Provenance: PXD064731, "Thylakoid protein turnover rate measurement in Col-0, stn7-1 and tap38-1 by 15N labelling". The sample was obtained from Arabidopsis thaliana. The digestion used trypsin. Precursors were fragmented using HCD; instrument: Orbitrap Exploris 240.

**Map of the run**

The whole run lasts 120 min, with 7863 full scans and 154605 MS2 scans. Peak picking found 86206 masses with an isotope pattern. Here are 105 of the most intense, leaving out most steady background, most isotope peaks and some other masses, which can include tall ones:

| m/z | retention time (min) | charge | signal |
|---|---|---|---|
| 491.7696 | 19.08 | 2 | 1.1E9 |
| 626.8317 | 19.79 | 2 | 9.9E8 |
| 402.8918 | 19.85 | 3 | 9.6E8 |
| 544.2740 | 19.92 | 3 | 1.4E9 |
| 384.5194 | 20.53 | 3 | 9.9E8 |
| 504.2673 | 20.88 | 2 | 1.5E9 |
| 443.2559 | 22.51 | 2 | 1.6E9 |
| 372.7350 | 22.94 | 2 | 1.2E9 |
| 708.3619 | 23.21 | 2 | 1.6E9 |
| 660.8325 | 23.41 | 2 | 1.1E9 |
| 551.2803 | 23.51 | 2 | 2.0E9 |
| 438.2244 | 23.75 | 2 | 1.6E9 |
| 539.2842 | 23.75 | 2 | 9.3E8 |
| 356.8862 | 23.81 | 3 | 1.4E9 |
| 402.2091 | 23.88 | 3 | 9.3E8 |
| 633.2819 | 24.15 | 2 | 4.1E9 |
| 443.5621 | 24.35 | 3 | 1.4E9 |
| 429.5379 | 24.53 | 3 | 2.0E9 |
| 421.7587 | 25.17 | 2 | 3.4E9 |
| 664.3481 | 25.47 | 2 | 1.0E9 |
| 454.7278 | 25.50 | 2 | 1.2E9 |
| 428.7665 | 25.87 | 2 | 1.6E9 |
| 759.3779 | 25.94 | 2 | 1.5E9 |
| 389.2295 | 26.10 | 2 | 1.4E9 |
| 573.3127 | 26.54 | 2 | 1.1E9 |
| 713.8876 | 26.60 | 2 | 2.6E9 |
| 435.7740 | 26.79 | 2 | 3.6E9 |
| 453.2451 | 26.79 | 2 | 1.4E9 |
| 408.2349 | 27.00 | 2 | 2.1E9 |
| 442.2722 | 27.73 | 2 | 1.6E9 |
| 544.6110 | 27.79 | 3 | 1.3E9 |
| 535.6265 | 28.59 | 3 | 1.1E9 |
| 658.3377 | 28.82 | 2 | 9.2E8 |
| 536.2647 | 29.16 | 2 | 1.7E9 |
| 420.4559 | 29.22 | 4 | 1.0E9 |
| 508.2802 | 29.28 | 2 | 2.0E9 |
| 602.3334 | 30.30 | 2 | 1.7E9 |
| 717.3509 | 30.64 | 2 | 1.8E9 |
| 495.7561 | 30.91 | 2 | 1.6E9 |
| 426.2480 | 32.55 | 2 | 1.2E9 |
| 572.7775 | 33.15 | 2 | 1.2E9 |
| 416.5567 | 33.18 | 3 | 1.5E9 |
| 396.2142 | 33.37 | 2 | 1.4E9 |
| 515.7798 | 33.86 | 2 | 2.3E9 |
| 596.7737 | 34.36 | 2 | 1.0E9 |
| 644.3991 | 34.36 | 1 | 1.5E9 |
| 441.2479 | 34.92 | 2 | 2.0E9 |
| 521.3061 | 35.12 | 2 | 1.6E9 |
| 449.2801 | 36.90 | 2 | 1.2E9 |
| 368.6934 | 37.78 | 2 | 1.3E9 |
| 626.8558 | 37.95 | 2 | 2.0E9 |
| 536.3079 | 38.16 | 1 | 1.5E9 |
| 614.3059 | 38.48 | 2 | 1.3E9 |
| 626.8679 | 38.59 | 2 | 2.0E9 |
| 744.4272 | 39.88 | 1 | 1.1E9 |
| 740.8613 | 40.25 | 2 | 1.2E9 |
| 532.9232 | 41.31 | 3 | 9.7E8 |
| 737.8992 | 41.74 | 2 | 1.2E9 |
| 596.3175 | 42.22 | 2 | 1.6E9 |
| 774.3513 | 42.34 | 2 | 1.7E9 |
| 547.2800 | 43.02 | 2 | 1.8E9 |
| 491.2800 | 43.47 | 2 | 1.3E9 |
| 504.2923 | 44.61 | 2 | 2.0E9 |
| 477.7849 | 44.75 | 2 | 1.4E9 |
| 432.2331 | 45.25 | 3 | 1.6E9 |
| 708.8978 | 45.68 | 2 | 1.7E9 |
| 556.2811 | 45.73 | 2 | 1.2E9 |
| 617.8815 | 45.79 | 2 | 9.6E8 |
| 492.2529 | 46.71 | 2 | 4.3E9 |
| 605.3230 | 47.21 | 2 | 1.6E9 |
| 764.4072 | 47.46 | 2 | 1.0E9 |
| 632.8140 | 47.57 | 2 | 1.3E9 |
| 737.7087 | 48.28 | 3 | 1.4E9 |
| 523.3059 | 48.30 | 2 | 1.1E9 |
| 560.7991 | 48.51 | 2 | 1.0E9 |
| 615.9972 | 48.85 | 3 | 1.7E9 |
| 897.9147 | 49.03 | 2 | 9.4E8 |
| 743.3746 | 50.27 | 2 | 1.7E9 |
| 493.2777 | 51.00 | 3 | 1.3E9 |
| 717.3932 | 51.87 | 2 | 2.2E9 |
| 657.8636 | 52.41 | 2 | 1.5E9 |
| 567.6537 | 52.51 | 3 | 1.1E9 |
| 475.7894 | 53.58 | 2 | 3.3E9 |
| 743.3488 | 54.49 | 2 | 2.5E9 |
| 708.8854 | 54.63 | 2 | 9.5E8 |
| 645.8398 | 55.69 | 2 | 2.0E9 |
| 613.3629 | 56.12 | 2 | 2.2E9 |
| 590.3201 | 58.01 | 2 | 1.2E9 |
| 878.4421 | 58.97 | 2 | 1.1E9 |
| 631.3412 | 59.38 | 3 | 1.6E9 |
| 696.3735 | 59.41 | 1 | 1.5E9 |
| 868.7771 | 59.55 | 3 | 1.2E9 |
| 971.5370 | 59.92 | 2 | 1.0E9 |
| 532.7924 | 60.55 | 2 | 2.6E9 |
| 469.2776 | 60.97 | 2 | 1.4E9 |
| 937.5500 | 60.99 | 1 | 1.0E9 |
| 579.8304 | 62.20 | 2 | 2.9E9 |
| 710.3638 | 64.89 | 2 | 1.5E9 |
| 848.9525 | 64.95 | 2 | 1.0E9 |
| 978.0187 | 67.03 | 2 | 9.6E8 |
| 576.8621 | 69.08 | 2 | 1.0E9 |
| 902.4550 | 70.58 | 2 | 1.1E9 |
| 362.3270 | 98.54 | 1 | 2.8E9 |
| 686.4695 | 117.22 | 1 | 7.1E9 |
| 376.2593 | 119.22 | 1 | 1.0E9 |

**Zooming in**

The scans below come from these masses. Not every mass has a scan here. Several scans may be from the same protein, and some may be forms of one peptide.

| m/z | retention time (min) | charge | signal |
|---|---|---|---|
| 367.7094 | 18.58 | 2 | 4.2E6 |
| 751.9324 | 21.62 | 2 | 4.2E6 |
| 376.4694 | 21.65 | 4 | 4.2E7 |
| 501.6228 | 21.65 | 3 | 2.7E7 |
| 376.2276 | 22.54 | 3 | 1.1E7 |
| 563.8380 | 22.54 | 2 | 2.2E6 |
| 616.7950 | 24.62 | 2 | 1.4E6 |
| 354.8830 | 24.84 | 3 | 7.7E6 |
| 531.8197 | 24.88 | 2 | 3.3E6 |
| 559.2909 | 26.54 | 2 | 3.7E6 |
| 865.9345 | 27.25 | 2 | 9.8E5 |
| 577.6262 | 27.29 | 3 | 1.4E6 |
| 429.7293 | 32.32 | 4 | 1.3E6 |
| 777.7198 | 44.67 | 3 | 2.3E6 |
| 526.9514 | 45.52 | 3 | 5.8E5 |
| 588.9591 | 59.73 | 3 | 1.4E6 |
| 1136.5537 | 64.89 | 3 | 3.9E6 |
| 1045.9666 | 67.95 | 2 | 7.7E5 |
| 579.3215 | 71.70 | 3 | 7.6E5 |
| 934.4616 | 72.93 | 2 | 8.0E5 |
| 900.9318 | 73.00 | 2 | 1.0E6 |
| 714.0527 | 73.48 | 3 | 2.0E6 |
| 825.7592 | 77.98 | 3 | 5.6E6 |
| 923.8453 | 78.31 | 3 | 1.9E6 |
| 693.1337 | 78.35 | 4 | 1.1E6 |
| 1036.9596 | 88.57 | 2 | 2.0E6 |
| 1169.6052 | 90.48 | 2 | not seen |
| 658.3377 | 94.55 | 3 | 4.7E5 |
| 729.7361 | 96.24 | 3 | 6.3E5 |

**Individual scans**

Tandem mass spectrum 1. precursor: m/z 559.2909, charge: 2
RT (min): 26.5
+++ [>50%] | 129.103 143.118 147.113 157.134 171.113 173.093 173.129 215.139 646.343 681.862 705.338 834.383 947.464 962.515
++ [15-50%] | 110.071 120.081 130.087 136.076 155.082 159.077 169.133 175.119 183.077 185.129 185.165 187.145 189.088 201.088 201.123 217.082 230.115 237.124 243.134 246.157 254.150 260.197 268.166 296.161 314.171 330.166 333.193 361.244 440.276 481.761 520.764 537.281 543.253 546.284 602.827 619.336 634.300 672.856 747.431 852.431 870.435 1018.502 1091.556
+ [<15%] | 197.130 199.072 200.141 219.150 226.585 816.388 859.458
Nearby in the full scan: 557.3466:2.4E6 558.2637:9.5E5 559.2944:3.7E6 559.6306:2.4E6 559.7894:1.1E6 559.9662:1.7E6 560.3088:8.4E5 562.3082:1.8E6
Peaks accounted for: y1 = 175.119, y2 = 246.157, y5 = 634.300, y6 = 705.338, y7 = 834.383, y8 = 947.464, y9 = 1018.502, b2 = 171.113, a2 = 143.118, int ALE-H2O = 296.161, int ALE = 314.171
ID: VALEAC(cam)VQ(deam)AR
Confidence: secure
Alternative assignments: none in contention
Source protein: Ribulose bisphosphate carboxylase large chain (rbcL, O03042)

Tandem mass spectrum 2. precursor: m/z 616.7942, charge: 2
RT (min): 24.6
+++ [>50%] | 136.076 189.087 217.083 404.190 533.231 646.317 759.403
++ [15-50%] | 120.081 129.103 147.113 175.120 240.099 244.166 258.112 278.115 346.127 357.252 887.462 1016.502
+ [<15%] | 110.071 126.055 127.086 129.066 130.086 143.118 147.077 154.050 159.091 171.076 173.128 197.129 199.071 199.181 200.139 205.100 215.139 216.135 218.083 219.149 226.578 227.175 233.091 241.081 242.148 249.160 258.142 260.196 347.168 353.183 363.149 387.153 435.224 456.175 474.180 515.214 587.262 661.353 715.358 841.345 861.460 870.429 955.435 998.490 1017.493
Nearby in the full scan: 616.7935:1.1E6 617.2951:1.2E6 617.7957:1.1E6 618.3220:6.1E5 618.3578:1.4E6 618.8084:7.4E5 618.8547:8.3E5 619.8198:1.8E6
Peaks accounted for: y1 = 175.120, y3 = 347.168, y4 = 404.190, y5 = 533.231, y6 = 646.317, y7 = 759.403, y8 = 887.462, y9 = 1016.502, b2 = 217.083, b3 = 346.127, b4 = 474.180, b5 = 587.262, y5-H2O++ = 258.112, y8-NH3 = 870.429, y8-H2O++ = 435.224, y9-H2O = 998.490, b2-H2O = 199.071, b4-H2O = 456.175, a2 = 189.087, int LL-CO = 199.181, int LL = 227.175, int QL = 242.148, int EEQ = 387.153
ID: SEEQLLEGGDR
Confidence: secure
Alternative assignments: none in contention
Source protein: Stromal processing peptidase, chloroplastic (SPP, Q9FIH8)

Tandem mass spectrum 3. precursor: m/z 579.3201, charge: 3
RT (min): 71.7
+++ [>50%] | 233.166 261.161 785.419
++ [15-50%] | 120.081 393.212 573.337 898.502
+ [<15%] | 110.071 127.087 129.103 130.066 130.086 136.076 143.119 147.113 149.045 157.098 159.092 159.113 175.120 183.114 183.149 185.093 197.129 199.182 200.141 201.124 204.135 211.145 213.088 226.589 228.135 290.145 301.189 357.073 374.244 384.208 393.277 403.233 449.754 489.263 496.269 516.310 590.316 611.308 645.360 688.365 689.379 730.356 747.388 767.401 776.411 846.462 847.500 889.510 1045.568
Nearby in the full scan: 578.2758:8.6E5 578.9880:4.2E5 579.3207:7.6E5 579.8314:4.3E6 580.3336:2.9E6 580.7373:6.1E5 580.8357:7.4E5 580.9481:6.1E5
Peaks accounted for: y1 = 147.113, y2 = 204.135, y3 = 301.189, y5 = 489.263, y6 = 590.316, y7 = 689.379, y8 = 776.411, y9 = 889.510, b2 = 228.135, b6 = 747.388, b7 = 846.462, y1-H2O = 129.103, y1-NH3 = 130.086, b6-NH3 = 730.356, a2 = 200.141, imm. Y = 136.076, imm. W = 159.092
ID: LNLGWYVISVTSTPGK with an M+1 precursor
Confidence: probable
Alternative assignments: none in contention
Source protein: Stromal processing peptidase, chloroplastic (SPP, Q9FIH8)

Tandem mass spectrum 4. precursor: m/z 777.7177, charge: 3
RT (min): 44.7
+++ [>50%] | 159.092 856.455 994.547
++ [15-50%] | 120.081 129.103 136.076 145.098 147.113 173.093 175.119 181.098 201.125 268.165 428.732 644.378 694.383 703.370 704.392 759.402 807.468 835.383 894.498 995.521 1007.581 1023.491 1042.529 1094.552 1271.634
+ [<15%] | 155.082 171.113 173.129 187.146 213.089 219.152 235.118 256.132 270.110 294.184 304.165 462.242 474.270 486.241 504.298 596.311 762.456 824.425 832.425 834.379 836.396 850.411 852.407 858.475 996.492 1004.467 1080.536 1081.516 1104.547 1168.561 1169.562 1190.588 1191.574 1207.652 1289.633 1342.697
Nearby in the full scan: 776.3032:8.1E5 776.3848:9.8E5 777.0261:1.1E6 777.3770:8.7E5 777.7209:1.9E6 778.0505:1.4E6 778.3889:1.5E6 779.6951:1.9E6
Peaks accounted for: y1 = 175.119, y2 = 304.165, y4 = 474.270, y5++ = 294.184, y6 = 644.378, y7 = 759.402, y8 = 856.455, y8++ = 428.732, y9 = 1042.529, y12 = 1271.634, y13 = 1342.697, y16++ = 824.425, y20++ = 1023.491, b2 = 173.093, b14 = 1289.633, b2-H2O = 155.082, b3-H2O = 268.165, b10-H2O++ = 486.241, b17-H2O++ = 835.383, a2 = 145.098, int LG = 171.113, int PD = 213.089, int PH = 235.118, int GPD = 270.110, imm. W = 159.092
ID: ATLGPDEPHAAGTAWPDGIVAER
Confidence: secure
Alternative assignments: none in contention
Source protein: Stromal processing peptidase, chloroplastic (SPP, Q9FIH8)

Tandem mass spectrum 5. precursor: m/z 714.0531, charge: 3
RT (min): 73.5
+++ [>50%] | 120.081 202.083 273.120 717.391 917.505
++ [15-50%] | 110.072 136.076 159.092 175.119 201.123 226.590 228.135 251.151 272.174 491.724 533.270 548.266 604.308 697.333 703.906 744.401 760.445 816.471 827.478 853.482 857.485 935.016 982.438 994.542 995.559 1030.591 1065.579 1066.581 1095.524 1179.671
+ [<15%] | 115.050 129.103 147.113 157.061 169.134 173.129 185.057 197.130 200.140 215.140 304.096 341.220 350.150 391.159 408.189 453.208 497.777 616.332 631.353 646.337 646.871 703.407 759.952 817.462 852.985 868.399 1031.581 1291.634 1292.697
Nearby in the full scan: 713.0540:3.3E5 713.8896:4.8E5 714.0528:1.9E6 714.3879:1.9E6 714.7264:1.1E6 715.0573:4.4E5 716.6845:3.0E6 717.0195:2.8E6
Peaks accounted for: y1 = 175.119, y2 = 272.174, y7 = 744.401, y8 = 857.485, y9 = 994.542, y9++ = 497.777, y10 = 1065.579, y13++ = 703.407, y14++ = 759.952, y15++ = 852.985, b2 = 202.083, b3 = 273.120, b2-NH3 = 185.057, int LNL = 341.220, imm. H = 110.072, imm. Y = 136.076, imm. W = 159.092, y10 M+1 = 1066.581
ID: SNAYWLNLLAHLQASSVPR
Confidence: secure
Alternative assignments: none in contention
Source protein: Stromal processing peptidase, chloroplastic (SPP, Q9FIH8)

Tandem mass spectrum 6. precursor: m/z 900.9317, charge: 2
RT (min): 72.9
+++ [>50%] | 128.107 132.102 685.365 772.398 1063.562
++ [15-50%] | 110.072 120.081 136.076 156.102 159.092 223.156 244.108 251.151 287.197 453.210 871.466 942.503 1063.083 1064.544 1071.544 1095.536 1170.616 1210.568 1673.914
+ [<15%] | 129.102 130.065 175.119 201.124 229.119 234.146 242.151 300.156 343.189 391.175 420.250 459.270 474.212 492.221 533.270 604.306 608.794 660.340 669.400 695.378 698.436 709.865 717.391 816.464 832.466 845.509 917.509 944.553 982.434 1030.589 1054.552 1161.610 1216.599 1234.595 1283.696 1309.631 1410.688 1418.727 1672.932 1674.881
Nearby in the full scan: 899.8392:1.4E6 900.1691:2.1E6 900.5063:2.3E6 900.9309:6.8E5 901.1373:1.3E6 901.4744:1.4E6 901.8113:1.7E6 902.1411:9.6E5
Peaks accounted for: y2 = 234.146, y4 = 420.250, y6 = 695.378, y10 = 1095.536, y11 = 1210.568, y12 = 1309.631, y13 = 1410.688, b2 = 244.108, b3 = 391.175, b4 = 492.221, y1-H2O = 129.102, b4-H2O = 474.212, imm. F = 120.081, imm. W = 159.092
ID: WGFTVDGDDLFQSVSK
Confidence: probable
Alternative assignments: none in contention
Source protein: Stromal processing peptidase, chloroplastic (SPP, Q9FIH8)

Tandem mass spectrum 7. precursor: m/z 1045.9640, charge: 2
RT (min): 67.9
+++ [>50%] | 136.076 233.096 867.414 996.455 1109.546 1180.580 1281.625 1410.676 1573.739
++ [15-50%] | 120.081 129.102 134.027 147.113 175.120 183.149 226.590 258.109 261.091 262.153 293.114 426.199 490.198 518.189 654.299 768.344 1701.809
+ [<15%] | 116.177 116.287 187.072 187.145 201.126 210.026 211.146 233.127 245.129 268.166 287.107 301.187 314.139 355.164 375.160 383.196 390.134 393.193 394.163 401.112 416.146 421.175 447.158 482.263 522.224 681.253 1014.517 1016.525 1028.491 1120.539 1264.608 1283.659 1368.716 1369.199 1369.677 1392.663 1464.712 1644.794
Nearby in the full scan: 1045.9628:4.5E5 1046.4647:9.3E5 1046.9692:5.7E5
Peaks accounted for: y1 = 175.120, y2 = 262.153, y3 = 393.193, y5 = 654.299, y6 = 768.344, y7 = 867.414, y8 = 996.455, y9 = 1109.546, y10 = 1180.580, y11 = 1281.625, y12 = 1410.676, y13 = 1573.739, y14 = 1644.794, y15 = 1701.809, y2-NH3 = 245.129, y11-NH3 = 1264.608, y12-H2O = 1392.663, int EG = 187.072, int EGA = 258.109, int YE = 293.114, int YET = 394.163, int EGAY = 421.175, imm. F = 120.081, imm. Y = 136.076
ID: C(cam)VEGAYETAIEVNNFMSR with an M+1 precursor
Confidence: probable
Alternative assignments: none in contention
Source protein: Protoporphyrinogen oxidase 1, chloroplastic (PPOX1, P55826)

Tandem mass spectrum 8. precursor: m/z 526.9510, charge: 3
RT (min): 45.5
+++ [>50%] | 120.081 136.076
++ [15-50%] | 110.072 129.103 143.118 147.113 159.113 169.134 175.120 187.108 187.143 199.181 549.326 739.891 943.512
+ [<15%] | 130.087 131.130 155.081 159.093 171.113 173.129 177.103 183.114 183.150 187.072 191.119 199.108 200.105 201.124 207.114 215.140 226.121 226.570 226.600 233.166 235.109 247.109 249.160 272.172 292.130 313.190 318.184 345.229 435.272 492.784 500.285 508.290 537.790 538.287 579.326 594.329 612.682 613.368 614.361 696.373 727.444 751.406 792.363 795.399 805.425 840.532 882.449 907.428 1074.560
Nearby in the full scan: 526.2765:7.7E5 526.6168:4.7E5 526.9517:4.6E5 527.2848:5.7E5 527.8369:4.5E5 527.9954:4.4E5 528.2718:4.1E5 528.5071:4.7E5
Peaks accounted for: y1 = 175.120, y2 = 272.172, y4 = 500.285, y5 = 613.368, y9 = 1074.560, y9++ = 537.790, y10++ = 594.329, y12++ = 696.373, y13++ = 739.891, b2 = 187.108, b3-H2O = 226.121, a2 = 159.113, int SGF = 292.130, int GFL = 318.184, imm. F = 120.081, y9++ M+1 = 538.287
ID: VSGFLMSDKLEVPR with an M+1 precursor
Confidence: secure
Alternative assignments: none in contention
Source protein: Protein DEFECTIVE IN EXINE FORMATION 1 (DEX1, F4IYM4)

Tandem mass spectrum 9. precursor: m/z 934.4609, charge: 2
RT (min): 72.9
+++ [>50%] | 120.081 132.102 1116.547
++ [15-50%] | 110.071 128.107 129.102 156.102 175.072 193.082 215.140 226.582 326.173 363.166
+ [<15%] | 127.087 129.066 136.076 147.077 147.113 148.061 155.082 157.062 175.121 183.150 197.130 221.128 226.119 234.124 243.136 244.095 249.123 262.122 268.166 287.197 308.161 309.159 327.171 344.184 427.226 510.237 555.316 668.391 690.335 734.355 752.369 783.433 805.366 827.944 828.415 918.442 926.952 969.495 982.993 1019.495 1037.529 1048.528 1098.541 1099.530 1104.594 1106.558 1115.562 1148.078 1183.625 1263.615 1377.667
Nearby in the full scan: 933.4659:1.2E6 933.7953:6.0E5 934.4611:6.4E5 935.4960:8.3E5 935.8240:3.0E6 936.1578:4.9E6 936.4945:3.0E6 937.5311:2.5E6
Peaks accounted for: y1 = 148.061, y6 = 690.335, y7 = 805.366, y8 = 918.442, y9 = 1019.495, y10 = 1116.547, y11 = 1263.615, y12 = 1377.667, b2 = 243.136, b3 = 344.184, b6 = 752.369, y10-H2O = 1098.541, y10-NH3 = 1099.530, b3-H2O = 326.173, b6-H2O = 734.355, a2 = 215.140, int TFN = 363.166, int TFNF = 510.237, int PTIDK = 555.316, imm. F = 120.081
ID: EITFNFPTIDKLDGQ(deam)E
Confidence: probable
Alternative assignments: none in contention
Source protein: Ribulose bisphosphate carboxylase large chain (rbcL, O03042)

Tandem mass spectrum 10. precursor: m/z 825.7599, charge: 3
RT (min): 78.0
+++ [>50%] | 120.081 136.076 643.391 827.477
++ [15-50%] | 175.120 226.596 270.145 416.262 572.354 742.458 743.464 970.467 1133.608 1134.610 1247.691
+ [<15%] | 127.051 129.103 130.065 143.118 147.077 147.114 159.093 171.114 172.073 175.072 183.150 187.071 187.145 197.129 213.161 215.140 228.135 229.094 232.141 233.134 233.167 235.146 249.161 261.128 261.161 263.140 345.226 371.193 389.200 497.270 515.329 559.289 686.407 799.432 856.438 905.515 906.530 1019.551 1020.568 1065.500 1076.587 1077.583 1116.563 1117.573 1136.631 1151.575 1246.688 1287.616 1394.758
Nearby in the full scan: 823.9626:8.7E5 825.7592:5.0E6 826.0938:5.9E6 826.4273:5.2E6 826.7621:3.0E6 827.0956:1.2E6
Peaks accounted for: y1 = 175.120, y2 = 232.141, y3 = 345.226, y4 = 416.262, y5 = 515.329, y6 = 572.354, y7 = 643.391, y8 = 742.458, y9 = 905.515, y10 = 1019.551, y11 = 1076.587, y12 = 1133.608, y13 = 1246.688, b2 = 175.072, b4 = 389.200, y12-NH3 = 1116.563, b3-H2O = 270.145, b4-H2O = 371.193, a2 = 147.077, int GL-CO = 143.118, int GL = 171.114, int GN = 172.073, int EG = 187.071, int LT-CO = 187.145, int LT-H2O = 197.129, int LT = 215.140, int LGG = 228.135, int GGN = 229.094, int LF-CO = 233.167, int YV-CO = 235.146, int LF = 261.161, int YV = 263.140, imm. F = 120.081, imm. Y = 136.076, y12-NH3 M+1 = 1117.573
ID: SSLTSSGYEGLFLGGNYVAGVALGR
Confidence: secure
Alternative assignments: none in contention
Source protein: Protoporphyrinogen oxidase 1, chloroplastic (PPOX1, P55826)

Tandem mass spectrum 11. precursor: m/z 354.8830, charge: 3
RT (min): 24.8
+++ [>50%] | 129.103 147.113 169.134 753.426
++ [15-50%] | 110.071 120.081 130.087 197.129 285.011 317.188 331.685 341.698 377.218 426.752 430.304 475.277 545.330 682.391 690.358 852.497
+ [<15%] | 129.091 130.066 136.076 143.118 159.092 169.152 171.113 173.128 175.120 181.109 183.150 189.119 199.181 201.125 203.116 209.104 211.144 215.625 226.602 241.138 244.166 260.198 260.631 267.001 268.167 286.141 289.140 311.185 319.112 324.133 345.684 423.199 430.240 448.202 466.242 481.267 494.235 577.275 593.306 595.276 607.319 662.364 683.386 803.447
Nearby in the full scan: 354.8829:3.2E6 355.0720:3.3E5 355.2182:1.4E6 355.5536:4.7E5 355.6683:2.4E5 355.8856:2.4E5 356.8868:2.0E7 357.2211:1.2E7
Peaks accounted for: y1 = 147.113, y2 = 260.198, y4 = 430.304, y5 = 545.330, y6 = 682.391, y6++ = 341.698, y7 = 753.426, y7++ = 377.218, y8 = 852.497, y8++ = 426.752, y9++ = 475.277, y9+++ = 317.188, b2 = 211.144, b7 = 690.358, b7++ = 345.684, b8 = 803.447, y1-H2O = 129.103, y1-NH3 = 130.087, a2 = 183.150, a7 = 662.364, int PVA = 268.167, int DGL = 286.141, int AHD = 324.133, int VAHD = 423.199, int PVAHDG = 577.275, imm. H = 110.071
ID: LPVAHDGLLK
Confidence: secure
Alternative assignments: none in contention
Source protein: Stromal processing peptidase, chloroplastic (SPP, Q9FIH8)

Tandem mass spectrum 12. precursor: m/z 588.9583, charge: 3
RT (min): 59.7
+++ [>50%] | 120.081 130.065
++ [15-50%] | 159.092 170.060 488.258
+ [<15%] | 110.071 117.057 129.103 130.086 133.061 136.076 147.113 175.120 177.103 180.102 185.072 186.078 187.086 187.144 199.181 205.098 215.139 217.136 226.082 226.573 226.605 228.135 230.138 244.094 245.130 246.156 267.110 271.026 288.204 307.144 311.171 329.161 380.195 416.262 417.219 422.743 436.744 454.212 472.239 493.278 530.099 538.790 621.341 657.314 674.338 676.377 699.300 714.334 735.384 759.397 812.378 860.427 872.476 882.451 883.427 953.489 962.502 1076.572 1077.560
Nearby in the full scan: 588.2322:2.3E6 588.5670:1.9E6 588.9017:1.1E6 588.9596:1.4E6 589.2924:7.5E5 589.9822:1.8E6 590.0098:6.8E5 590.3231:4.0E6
Peaks accounted for: y1 = 147.113, y2 = 307.144, y3 = 454.212, y5 = 699.300, y6 = 812.378, y7 = 883.427, b2 = 267.110, b3 = 380.195, b4 = 493.278, b5 = 621.341, b5++ = 311.171, b6 = 735.384, b7 = 882.451, b8 = 953.489, y1-H2O = 129.103, y1-NH3 = 130.086, imm. H = 110.071, imm. F = 120.081
ID: HELLQNFAINMFC(cam)K
Confidence: secure
Alternative assignments: none in contention
Source protein: Stromal processing peptidase, chloroplastic (SPP, Q9FIH8)

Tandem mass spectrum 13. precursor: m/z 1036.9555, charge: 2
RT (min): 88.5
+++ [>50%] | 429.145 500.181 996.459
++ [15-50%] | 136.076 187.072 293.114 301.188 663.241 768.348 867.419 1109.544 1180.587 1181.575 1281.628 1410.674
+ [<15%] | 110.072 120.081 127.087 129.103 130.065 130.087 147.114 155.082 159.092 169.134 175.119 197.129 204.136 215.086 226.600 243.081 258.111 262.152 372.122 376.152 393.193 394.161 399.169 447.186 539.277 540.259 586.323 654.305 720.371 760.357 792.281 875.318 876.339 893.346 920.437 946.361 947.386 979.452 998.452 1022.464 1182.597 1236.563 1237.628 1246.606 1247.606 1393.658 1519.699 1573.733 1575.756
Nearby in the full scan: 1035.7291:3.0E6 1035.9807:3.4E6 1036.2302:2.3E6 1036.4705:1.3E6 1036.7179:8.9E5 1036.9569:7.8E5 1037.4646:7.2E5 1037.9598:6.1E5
Peaks accounted for: y1 = 175.119, y2 = 262.152, y3 = 393.193, y4 = 540.259, y5 = 654.305, y6 = 768.348, y7 = 867.419, y8 = 996.459, y9 = 1109.544, y10 = 1180.587, y11 = 1281.628, y12 = 1410.674, y13 = 1573.733, b2 = 243.081, b3 = 372.122, b4 = 429.145, b5 = 500.181, b6 = 663.241, b7 = 792.281, b8 = 893.346, y12-NH3 = 1393.658, b8-H2O = 875.318, b9-H2O = 946.361, a2 = 215.086, int EG = 187.072, int EGA = 258.111, int YE = 293.114, int YET-H2O = 376.152, int YET = 394.161, imm. F = 120.081, imm. Y = 136.076
ID: C(pyrocam)VEGAYETAIEVNNFMSR
Confidence: favoured
Alternative assignments: none in contention
Source protein: Protoporphyrinogen oxidase 1, chloroplastic (PPOX1, P55826), if the peptide is right

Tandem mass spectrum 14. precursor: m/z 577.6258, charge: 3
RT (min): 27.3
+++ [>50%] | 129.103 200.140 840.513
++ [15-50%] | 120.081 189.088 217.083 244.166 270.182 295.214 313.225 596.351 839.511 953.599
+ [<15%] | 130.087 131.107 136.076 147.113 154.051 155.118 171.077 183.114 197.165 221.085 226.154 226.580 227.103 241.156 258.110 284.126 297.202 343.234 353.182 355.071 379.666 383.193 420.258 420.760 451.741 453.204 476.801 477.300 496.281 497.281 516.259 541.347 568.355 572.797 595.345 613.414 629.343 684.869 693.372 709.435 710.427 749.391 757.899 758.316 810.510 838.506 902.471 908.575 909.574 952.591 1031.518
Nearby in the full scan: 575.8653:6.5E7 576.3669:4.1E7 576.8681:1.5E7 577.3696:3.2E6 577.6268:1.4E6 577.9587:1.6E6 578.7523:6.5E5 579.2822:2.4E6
Compared with scan 2, the neutral mass is about 498.28 Da heavier. The peaks in common include scan 2's b2. Shifted by that mass: that scan's y4 to 902.471 (y8 here), y5 to 1031.518 (y9 here).
Peaks accounted for: y1 = 147.113, y8 = 902.471, y8++ = 451.741, y9 = 1031.518, y9++ = 516.259, y10++ = 572.797, y11++ = 629.343, y12++ = 693.372, y13++ = 757.899, b2 = 217.083, y1-H2O = 129.103, y1-NH3 = 130.087, y12-NH3++ = 684.869, y13-NH3++ = 749.391, a2 = 189.088
ID: SEEQLLEGGDRELQK
Confidence: probable
Alternative assignments: none in contention
Source protein: Stromal processing peptidase, chloroplastic (SPP, Q9FIH8)

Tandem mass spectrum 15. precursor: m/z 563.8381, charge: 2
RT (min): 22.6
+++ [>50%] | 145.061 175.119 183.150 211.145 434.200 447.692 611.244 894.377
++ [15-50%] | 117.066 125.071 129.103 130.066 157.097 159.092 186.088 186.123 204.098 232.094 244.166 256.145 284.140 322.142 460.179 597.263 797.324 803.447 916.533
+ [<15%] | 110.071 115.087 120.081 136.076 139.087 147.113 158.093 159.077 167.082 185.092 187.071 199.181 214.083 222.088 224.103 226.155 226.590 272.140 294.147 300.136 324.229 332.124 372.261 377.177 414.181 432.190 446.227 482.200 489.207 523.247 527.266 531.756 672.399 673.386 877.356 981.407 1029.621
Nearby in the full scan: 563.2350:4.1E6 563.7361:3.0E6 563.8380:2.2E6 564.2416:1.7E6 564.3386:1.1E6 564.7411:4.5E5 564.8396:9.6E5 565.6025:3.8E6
Peaks accounted for: y1 = 147.113, y2 = 244.166, y3 = 372.261, y7 = 803.447, y8 = 916.533, y9 = 1029.621, b2 = 211.145, b3 = 324.229, y1-H2O = 129.103, y2-H2O = 226.155, a2 = 183.150
ID: PLLGC(cam)TIKPK
Confidence: secure
Alternative assignments: none in contention
Source protein: Ribulose bisphosphate carboxylase large chain (rbcL, O03042)

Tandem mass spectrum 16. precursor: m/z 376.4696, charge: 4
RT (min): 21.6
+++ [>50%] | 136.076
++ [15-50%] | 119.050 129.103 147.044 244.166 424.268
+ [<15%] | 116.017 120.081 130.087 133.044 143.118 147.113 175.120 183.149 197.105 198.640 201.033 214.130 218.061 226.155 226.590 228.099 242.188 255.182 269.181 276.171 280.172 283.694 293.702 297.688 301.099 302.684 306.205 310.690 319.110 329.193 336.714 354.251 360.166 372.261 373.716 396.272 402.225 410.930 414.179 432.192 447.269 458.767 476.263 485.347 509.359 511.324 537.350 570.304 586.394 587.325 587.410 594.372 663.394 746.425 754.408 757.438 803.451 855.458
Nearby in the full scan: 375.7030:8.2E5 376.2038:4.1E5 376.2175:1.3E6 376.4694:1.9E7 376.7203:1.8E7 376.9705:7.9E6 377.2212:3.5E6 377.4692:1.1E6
Compared with scan 15, this peptide measures about 376.19 Da heavier. Shared peaks include scan 15's y1, y2, y3 and y7.
Peaks accounted for: y1 = 147.113, y2 = 244.166, y3 = 372.261, y4 = 485.347, y5 = 586.394, y5++ = 293.702, y6 = 746.425, y6++ = 373.716, y7 = 803.451, y7++ = 402.225, y8++ = 458.767, y12+++ = 447.269, b7 = 757.438, y1-H2O = 129.103, y1-NH3 = 130.087, y2-H2O = 226.155, y3-H2O = 354.251, b3-NH3 = 360.166, b5-NH3 = 570.304, int GR = 214.130, int GC(cam) = 218.061, int IK = 242.188, int GC(cam)T-H2O = 301.099, int GC(cam)T = 319.110, int GRPL = 424.268, int LGC(cam)T = 432.192, imm. C(cam) = 133.044, imm. Y = 136.076
ID: YGRPLLGC(cam)TIKPK
Confidence: secure
Alternative assignments: none in contention
Source protein: Ribulose bisphosphate carboxylase large chain (rbcL, O03042)

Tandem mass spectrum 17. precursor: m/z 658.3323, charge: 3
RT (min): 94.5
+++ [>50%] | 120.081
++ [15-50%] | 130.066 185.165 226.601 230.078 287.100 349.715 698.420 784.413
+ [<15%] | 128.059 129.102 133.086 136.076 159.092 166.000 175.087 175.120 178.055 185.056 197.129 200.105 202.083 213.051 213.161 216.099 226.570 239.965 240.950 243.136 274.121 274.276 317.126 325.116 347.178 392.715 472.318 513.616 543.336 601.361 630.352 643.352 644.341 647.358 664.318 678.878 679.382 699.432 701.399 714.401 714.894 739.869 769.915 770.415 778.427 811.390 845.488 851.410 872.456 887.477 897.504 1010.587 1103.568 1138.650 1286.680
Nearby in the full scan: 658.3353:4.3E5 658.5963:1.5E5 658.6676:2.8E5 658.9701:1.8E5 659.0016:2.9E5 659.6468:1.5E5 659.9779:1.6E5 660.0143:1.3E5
Peaks accounted for: y1 = 175.120, y5 = 647.358, y6 = 784.413, y6++ = 392.715, y7 = 897.504, y8 = 1010.587, y9 = 1138.650, y10++ = 643.352, y11++ = 678.878, y12++ = 714.401, y13++ = 778.427, y15++ = 872.456, b2 = 230.078, b3 = 287.100, y13-NH3++ = 769.915, b2-NH3 = 213.051, a2 = 202.083, imm. F = 120.081, y11++ M+1 = 679.382, y13-NH3++ M+1 = 770.415
ID: DNGMQAAFQLLHMVLER
Confidence: secure
Alternative assignments: none in contention
Source protein: Stromal processing peptidase, chloroplastic (SPP, Q9FIH8)

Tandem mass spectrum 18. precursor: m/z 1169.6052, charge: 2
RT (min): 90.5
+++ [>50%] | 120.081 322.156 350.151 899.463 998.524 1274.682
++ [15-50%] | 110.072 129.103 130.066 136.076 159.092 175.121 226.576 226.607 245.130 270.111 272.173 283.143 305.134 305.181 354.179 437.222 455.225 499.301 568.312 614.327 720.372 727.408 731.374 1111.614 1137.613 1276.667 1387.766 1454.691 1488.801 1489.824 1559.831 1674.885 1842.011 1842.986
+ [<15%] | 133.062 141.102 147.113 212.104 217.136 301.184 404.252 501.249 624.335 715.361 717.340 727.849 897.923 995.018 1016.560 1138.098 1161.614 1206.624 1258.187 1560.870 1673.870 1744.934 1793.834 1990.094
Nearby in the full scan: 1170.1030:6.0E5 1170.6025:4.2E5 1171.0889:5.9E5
Peaks accounted for: y1 = 175.121, y2 = 272.173, y4 = 499.301, y5 = 614.327, y6 = 727.408, y8 = 899.463, y9 = 998.524, y10 = 1111.614, y11 = 1274.682, y12 = 1387.766, y13 = 1488.801, y14 = 1559.831, y15 = 1673.870, y16 = 1744.934, y18++ = 995.018, b2 = 350.151, a2 = 322.156, int FP-CO = 217.136, int FP = 245.130, int PAN = 283.143, int PANA = 354.179, int PANAT = 455.225, int PANATL = 568.312, imm. F = 120.081, imm. Y = 136.076, imm. W = 159.092, y15 M+1 = 1674.885
ID: WYFPANATLYIVGDIDNIPR
Confidence: secure
Alternative assignments: none in contention
Source protein: Stromal processing peptidase, chloroplastic (SPP, Q9FIH8)

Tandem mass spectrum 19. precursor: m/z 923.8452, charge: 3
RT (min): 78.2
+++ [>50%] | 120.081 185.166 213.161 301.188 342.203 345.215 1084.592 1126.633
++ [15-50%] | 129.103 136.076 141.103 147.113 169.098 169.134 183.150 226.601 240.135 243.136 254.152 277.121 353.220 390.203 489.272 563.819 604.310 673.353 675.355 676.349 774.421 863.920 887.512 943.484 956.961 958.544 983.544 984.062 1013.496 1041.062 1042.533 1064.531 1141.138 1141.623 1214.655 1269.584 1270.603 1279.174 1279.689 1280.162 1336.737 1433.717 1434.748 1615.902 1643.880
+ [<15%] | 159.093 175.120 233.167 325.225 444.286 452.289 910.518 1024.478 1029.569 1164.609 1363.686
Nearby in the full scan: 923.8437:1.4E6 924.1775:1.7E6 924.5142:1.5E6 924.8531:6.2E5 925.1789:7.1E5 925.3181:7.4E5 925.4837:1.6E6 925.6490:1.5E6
Peaks accounted for: y1 = 147.113, y3 = 345.215, y4 = 444.286, y5 = 604.310, y6 = 675.355, y7 = 774.421, y8 = 887.512, y9 = 958.544, y10 = 1029.569, y11 = 1126.633, y11++ = 563.819, y19++ = 983.544, y20++ = 1041.062, y21++ = 1084.592, y22++ = 1141.138, y23++ = 1214.655, y24++ = 1279.174, b2 = 213.161, b3 = 342.203, b4 = 489.272, b10 = 1164.609, b13 = 1433.717, b15 = 1643.880, y1-H2O = 129.103, b12-NH3++ = 673.353, a2 = 185.166, int AP-CO = 141.103, int AP = 169.098, int PAA = 240.135, int LE = 243.136, int EF = 277.121, int LPAA = 353.220, int LEF = 390.203, int PAAIV = 452.289, imm. F = 120.081
ID: VLEFISDFGRPTAPLPAAIVAC(cam)VPTK
Confidence: secure
Alternative assignments: none in contention
Source protein: Stromal processing peptidase, chloroplastic (SPP, Q9FIH8)

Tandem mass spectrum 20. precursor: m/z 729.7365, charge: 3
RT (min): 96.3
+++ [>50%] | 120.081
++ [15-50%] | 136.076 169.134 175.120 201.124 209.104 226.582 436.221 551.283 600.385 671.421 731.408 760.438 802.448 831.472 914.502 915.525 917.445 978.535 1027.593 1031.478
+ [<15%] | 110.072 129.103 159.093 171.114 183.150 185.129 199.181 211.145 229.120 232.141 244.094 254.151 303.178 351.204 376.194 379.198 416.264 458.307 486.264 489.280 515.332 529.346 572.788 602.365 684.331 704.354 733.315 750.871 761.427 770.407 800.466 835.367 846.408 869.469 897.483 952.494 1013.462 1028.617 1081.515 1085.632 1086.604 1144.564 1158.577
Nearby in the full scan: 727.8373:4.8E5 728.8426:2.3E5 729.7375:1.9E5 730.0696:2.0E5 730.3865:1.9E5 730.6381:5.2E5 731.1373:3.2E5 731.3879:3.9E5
Peaks accounted for: y1 = 175.120, y3 = 376.194, y4 = 489.280, y5 = 602.365, y6 = 731.408, y7 = 802.448, y8 = 915.525, y9 = 1028.617, y10 = 1085.632, b2 = 209.104, b7 = 770.407, b8 = 869.469, b10++ = 551.283, b11 = 1158.577, imm. H = 110.072, imm. F = 120.081
ID: AHPLFFGVTMGLLAEIINSR with an M+1 precursor
Confidence: secure
Alternative assignments: none in contention
Source protein: Stromal processing peptidase, chloroplastic (SPP, Q9FIH8)

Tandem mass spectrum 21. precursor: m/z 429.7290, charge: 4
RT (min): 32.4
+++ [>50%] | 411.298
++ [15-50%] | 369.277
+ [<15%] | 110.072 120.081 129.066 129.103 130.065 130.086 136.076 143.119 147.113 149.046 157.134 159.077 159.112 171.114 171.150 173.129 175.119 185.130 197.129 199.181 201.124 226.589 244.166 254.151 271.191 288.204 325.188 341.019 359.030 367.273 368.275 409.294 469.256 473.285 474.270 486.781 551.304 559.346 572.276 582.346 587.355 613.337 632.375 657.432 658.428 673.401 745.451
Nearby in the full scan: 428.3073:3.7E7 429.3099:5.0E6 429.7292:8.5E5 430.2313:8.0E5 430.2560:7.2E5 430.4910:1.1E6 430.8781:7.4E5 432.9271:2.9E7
Peaks accounted for: y1 = 147.113, y8++ = 486.781, y9++ = 551.304, y1-H2O = 129.103, y1-NH3 = 130.086
ID: SEGELVEAVDRDLRK
Confidence: uncertain
Alternative assignments: none in contention
Source protein: Protoporphyrinogen oxidase 1, chloroplastic (PPOX1, P55826), if the peptide is right

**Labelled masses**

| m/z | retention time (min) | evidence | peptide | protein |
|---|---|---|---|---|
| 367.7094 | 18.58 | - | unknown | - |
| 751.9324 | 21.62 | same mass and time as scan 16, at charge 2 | YGRPLLGC(cam)TIKPK | rbcL |
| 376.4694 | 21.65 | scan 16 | YGRPLLGC(cam)TIKPK | rbcL |
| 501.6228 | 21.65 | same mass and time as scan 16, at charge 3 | YGRPLLGC(cam)TIKPK | rbcL |
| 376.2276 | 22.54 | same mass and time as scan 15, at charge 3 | PLLGC(cam)TIKPK | rbcL |
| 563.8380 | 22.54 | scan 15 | PLLGC(cam)TIKPK | rbcL |
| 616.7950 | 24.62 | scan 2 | SEEQLLEGGDR | SPP |
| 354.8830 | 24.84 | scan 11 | LPVAHDGLLK | SPP |
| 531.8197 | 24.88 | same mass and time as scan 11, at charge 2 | LPVAHDGLLK | SPP |
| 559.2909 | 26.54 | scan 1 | VALEAC(cam)VQ(deam)AR | rbcL |
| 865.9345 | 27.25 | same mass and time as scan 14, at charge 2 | SEEQLLEGGDRELQK | SPP |
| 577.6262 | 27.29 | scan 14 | SEEQLLEGGDRELQK | SPP |
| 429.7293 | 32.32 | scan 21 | SEGELVEAVDRDLRK (uncertain) | PPOX1, if the peptide is right |
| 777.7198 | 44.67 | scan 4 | ATLGPDEPHAAGTAWPDGIVAER | SPP |
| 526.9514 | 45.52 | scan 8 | VSGFLMSDKLEVPR with an M+1 precursor | DEX1 |
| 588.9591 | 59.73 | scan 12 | HELLQNFAINMFC(cam)K | SPP |
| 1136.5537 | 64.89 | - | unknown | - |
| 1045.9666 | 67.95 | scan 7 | C(cam)VEGAYETAIEVNNFMSR with an M+1 precursor | PPOX1 |
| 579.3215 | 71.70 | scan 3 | LNLGWYVISVTSTPGK with an M+1 precursor | SPP |
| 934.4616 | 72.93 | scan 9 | EITFNFPTIDKLDGQ(deam)E | rbcL |
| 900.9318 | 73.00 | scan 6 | WGFTVDGDDLFQSVSK | SPP |
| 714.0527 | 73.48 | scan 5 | SNAYWLNLLAHLQASSVPR | SPP |
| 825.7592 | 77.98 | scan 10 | SSLTSSGYEGLFLGGNYVAGVALGR | PPOX1 |
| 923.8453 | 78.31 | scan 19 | VLEFISDFGRPTAPLPAAIVAC(cam)VPTK | SPP |
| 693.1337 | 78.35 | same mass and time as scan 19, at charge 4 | VLEFISDFGRPTAPLPAAIVAC(cam)VPTK | SPP |
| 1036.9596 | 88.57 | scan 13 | C(pyrocam)VEGAYETAIEVNNFMSR (uncertain) | PPOX1, if the peptide is right |
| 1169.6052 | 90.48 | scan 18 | WYFPANATLYIVGDIDNIPR | SPP |
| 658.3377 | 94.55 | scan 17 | DNGMQAAFQLLHMVLER | SPP |
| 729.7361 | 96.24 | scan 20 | AHPLFFGVTMGLLAEIINSR with an M+1 precursor | SPP |

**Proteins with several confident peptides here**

- Scans 1, 9, 15 and 16: 4 peptides of Ribulose bisphosphate carboxylase large chain (rbcL, O03042). These scans cover residues 165-177, 422-431 and 464-479 of its 479 residues.
- Scans 2, 3, 4, 5, 6, 11, 12, 14, 17, 18, 19 and 20: 12 peptides of Stromal processing peptidase, chloroplastic (SPP, Q9FIH8). These scans cover residues 144-166, 373-392, 485-498, 660-685, 857-873, 1021-1061, 1065-1084, 1109-1124 and 1166-1184 of its 1265 residues.
- Scans 7 and 10: 2 peptides of Protoporphyrinogen oxidase 1, chloroplastic (PPOX1, P55826). These scans cover residues 491-533 of its 537 residues. Scans 13 and 21 may belong here too.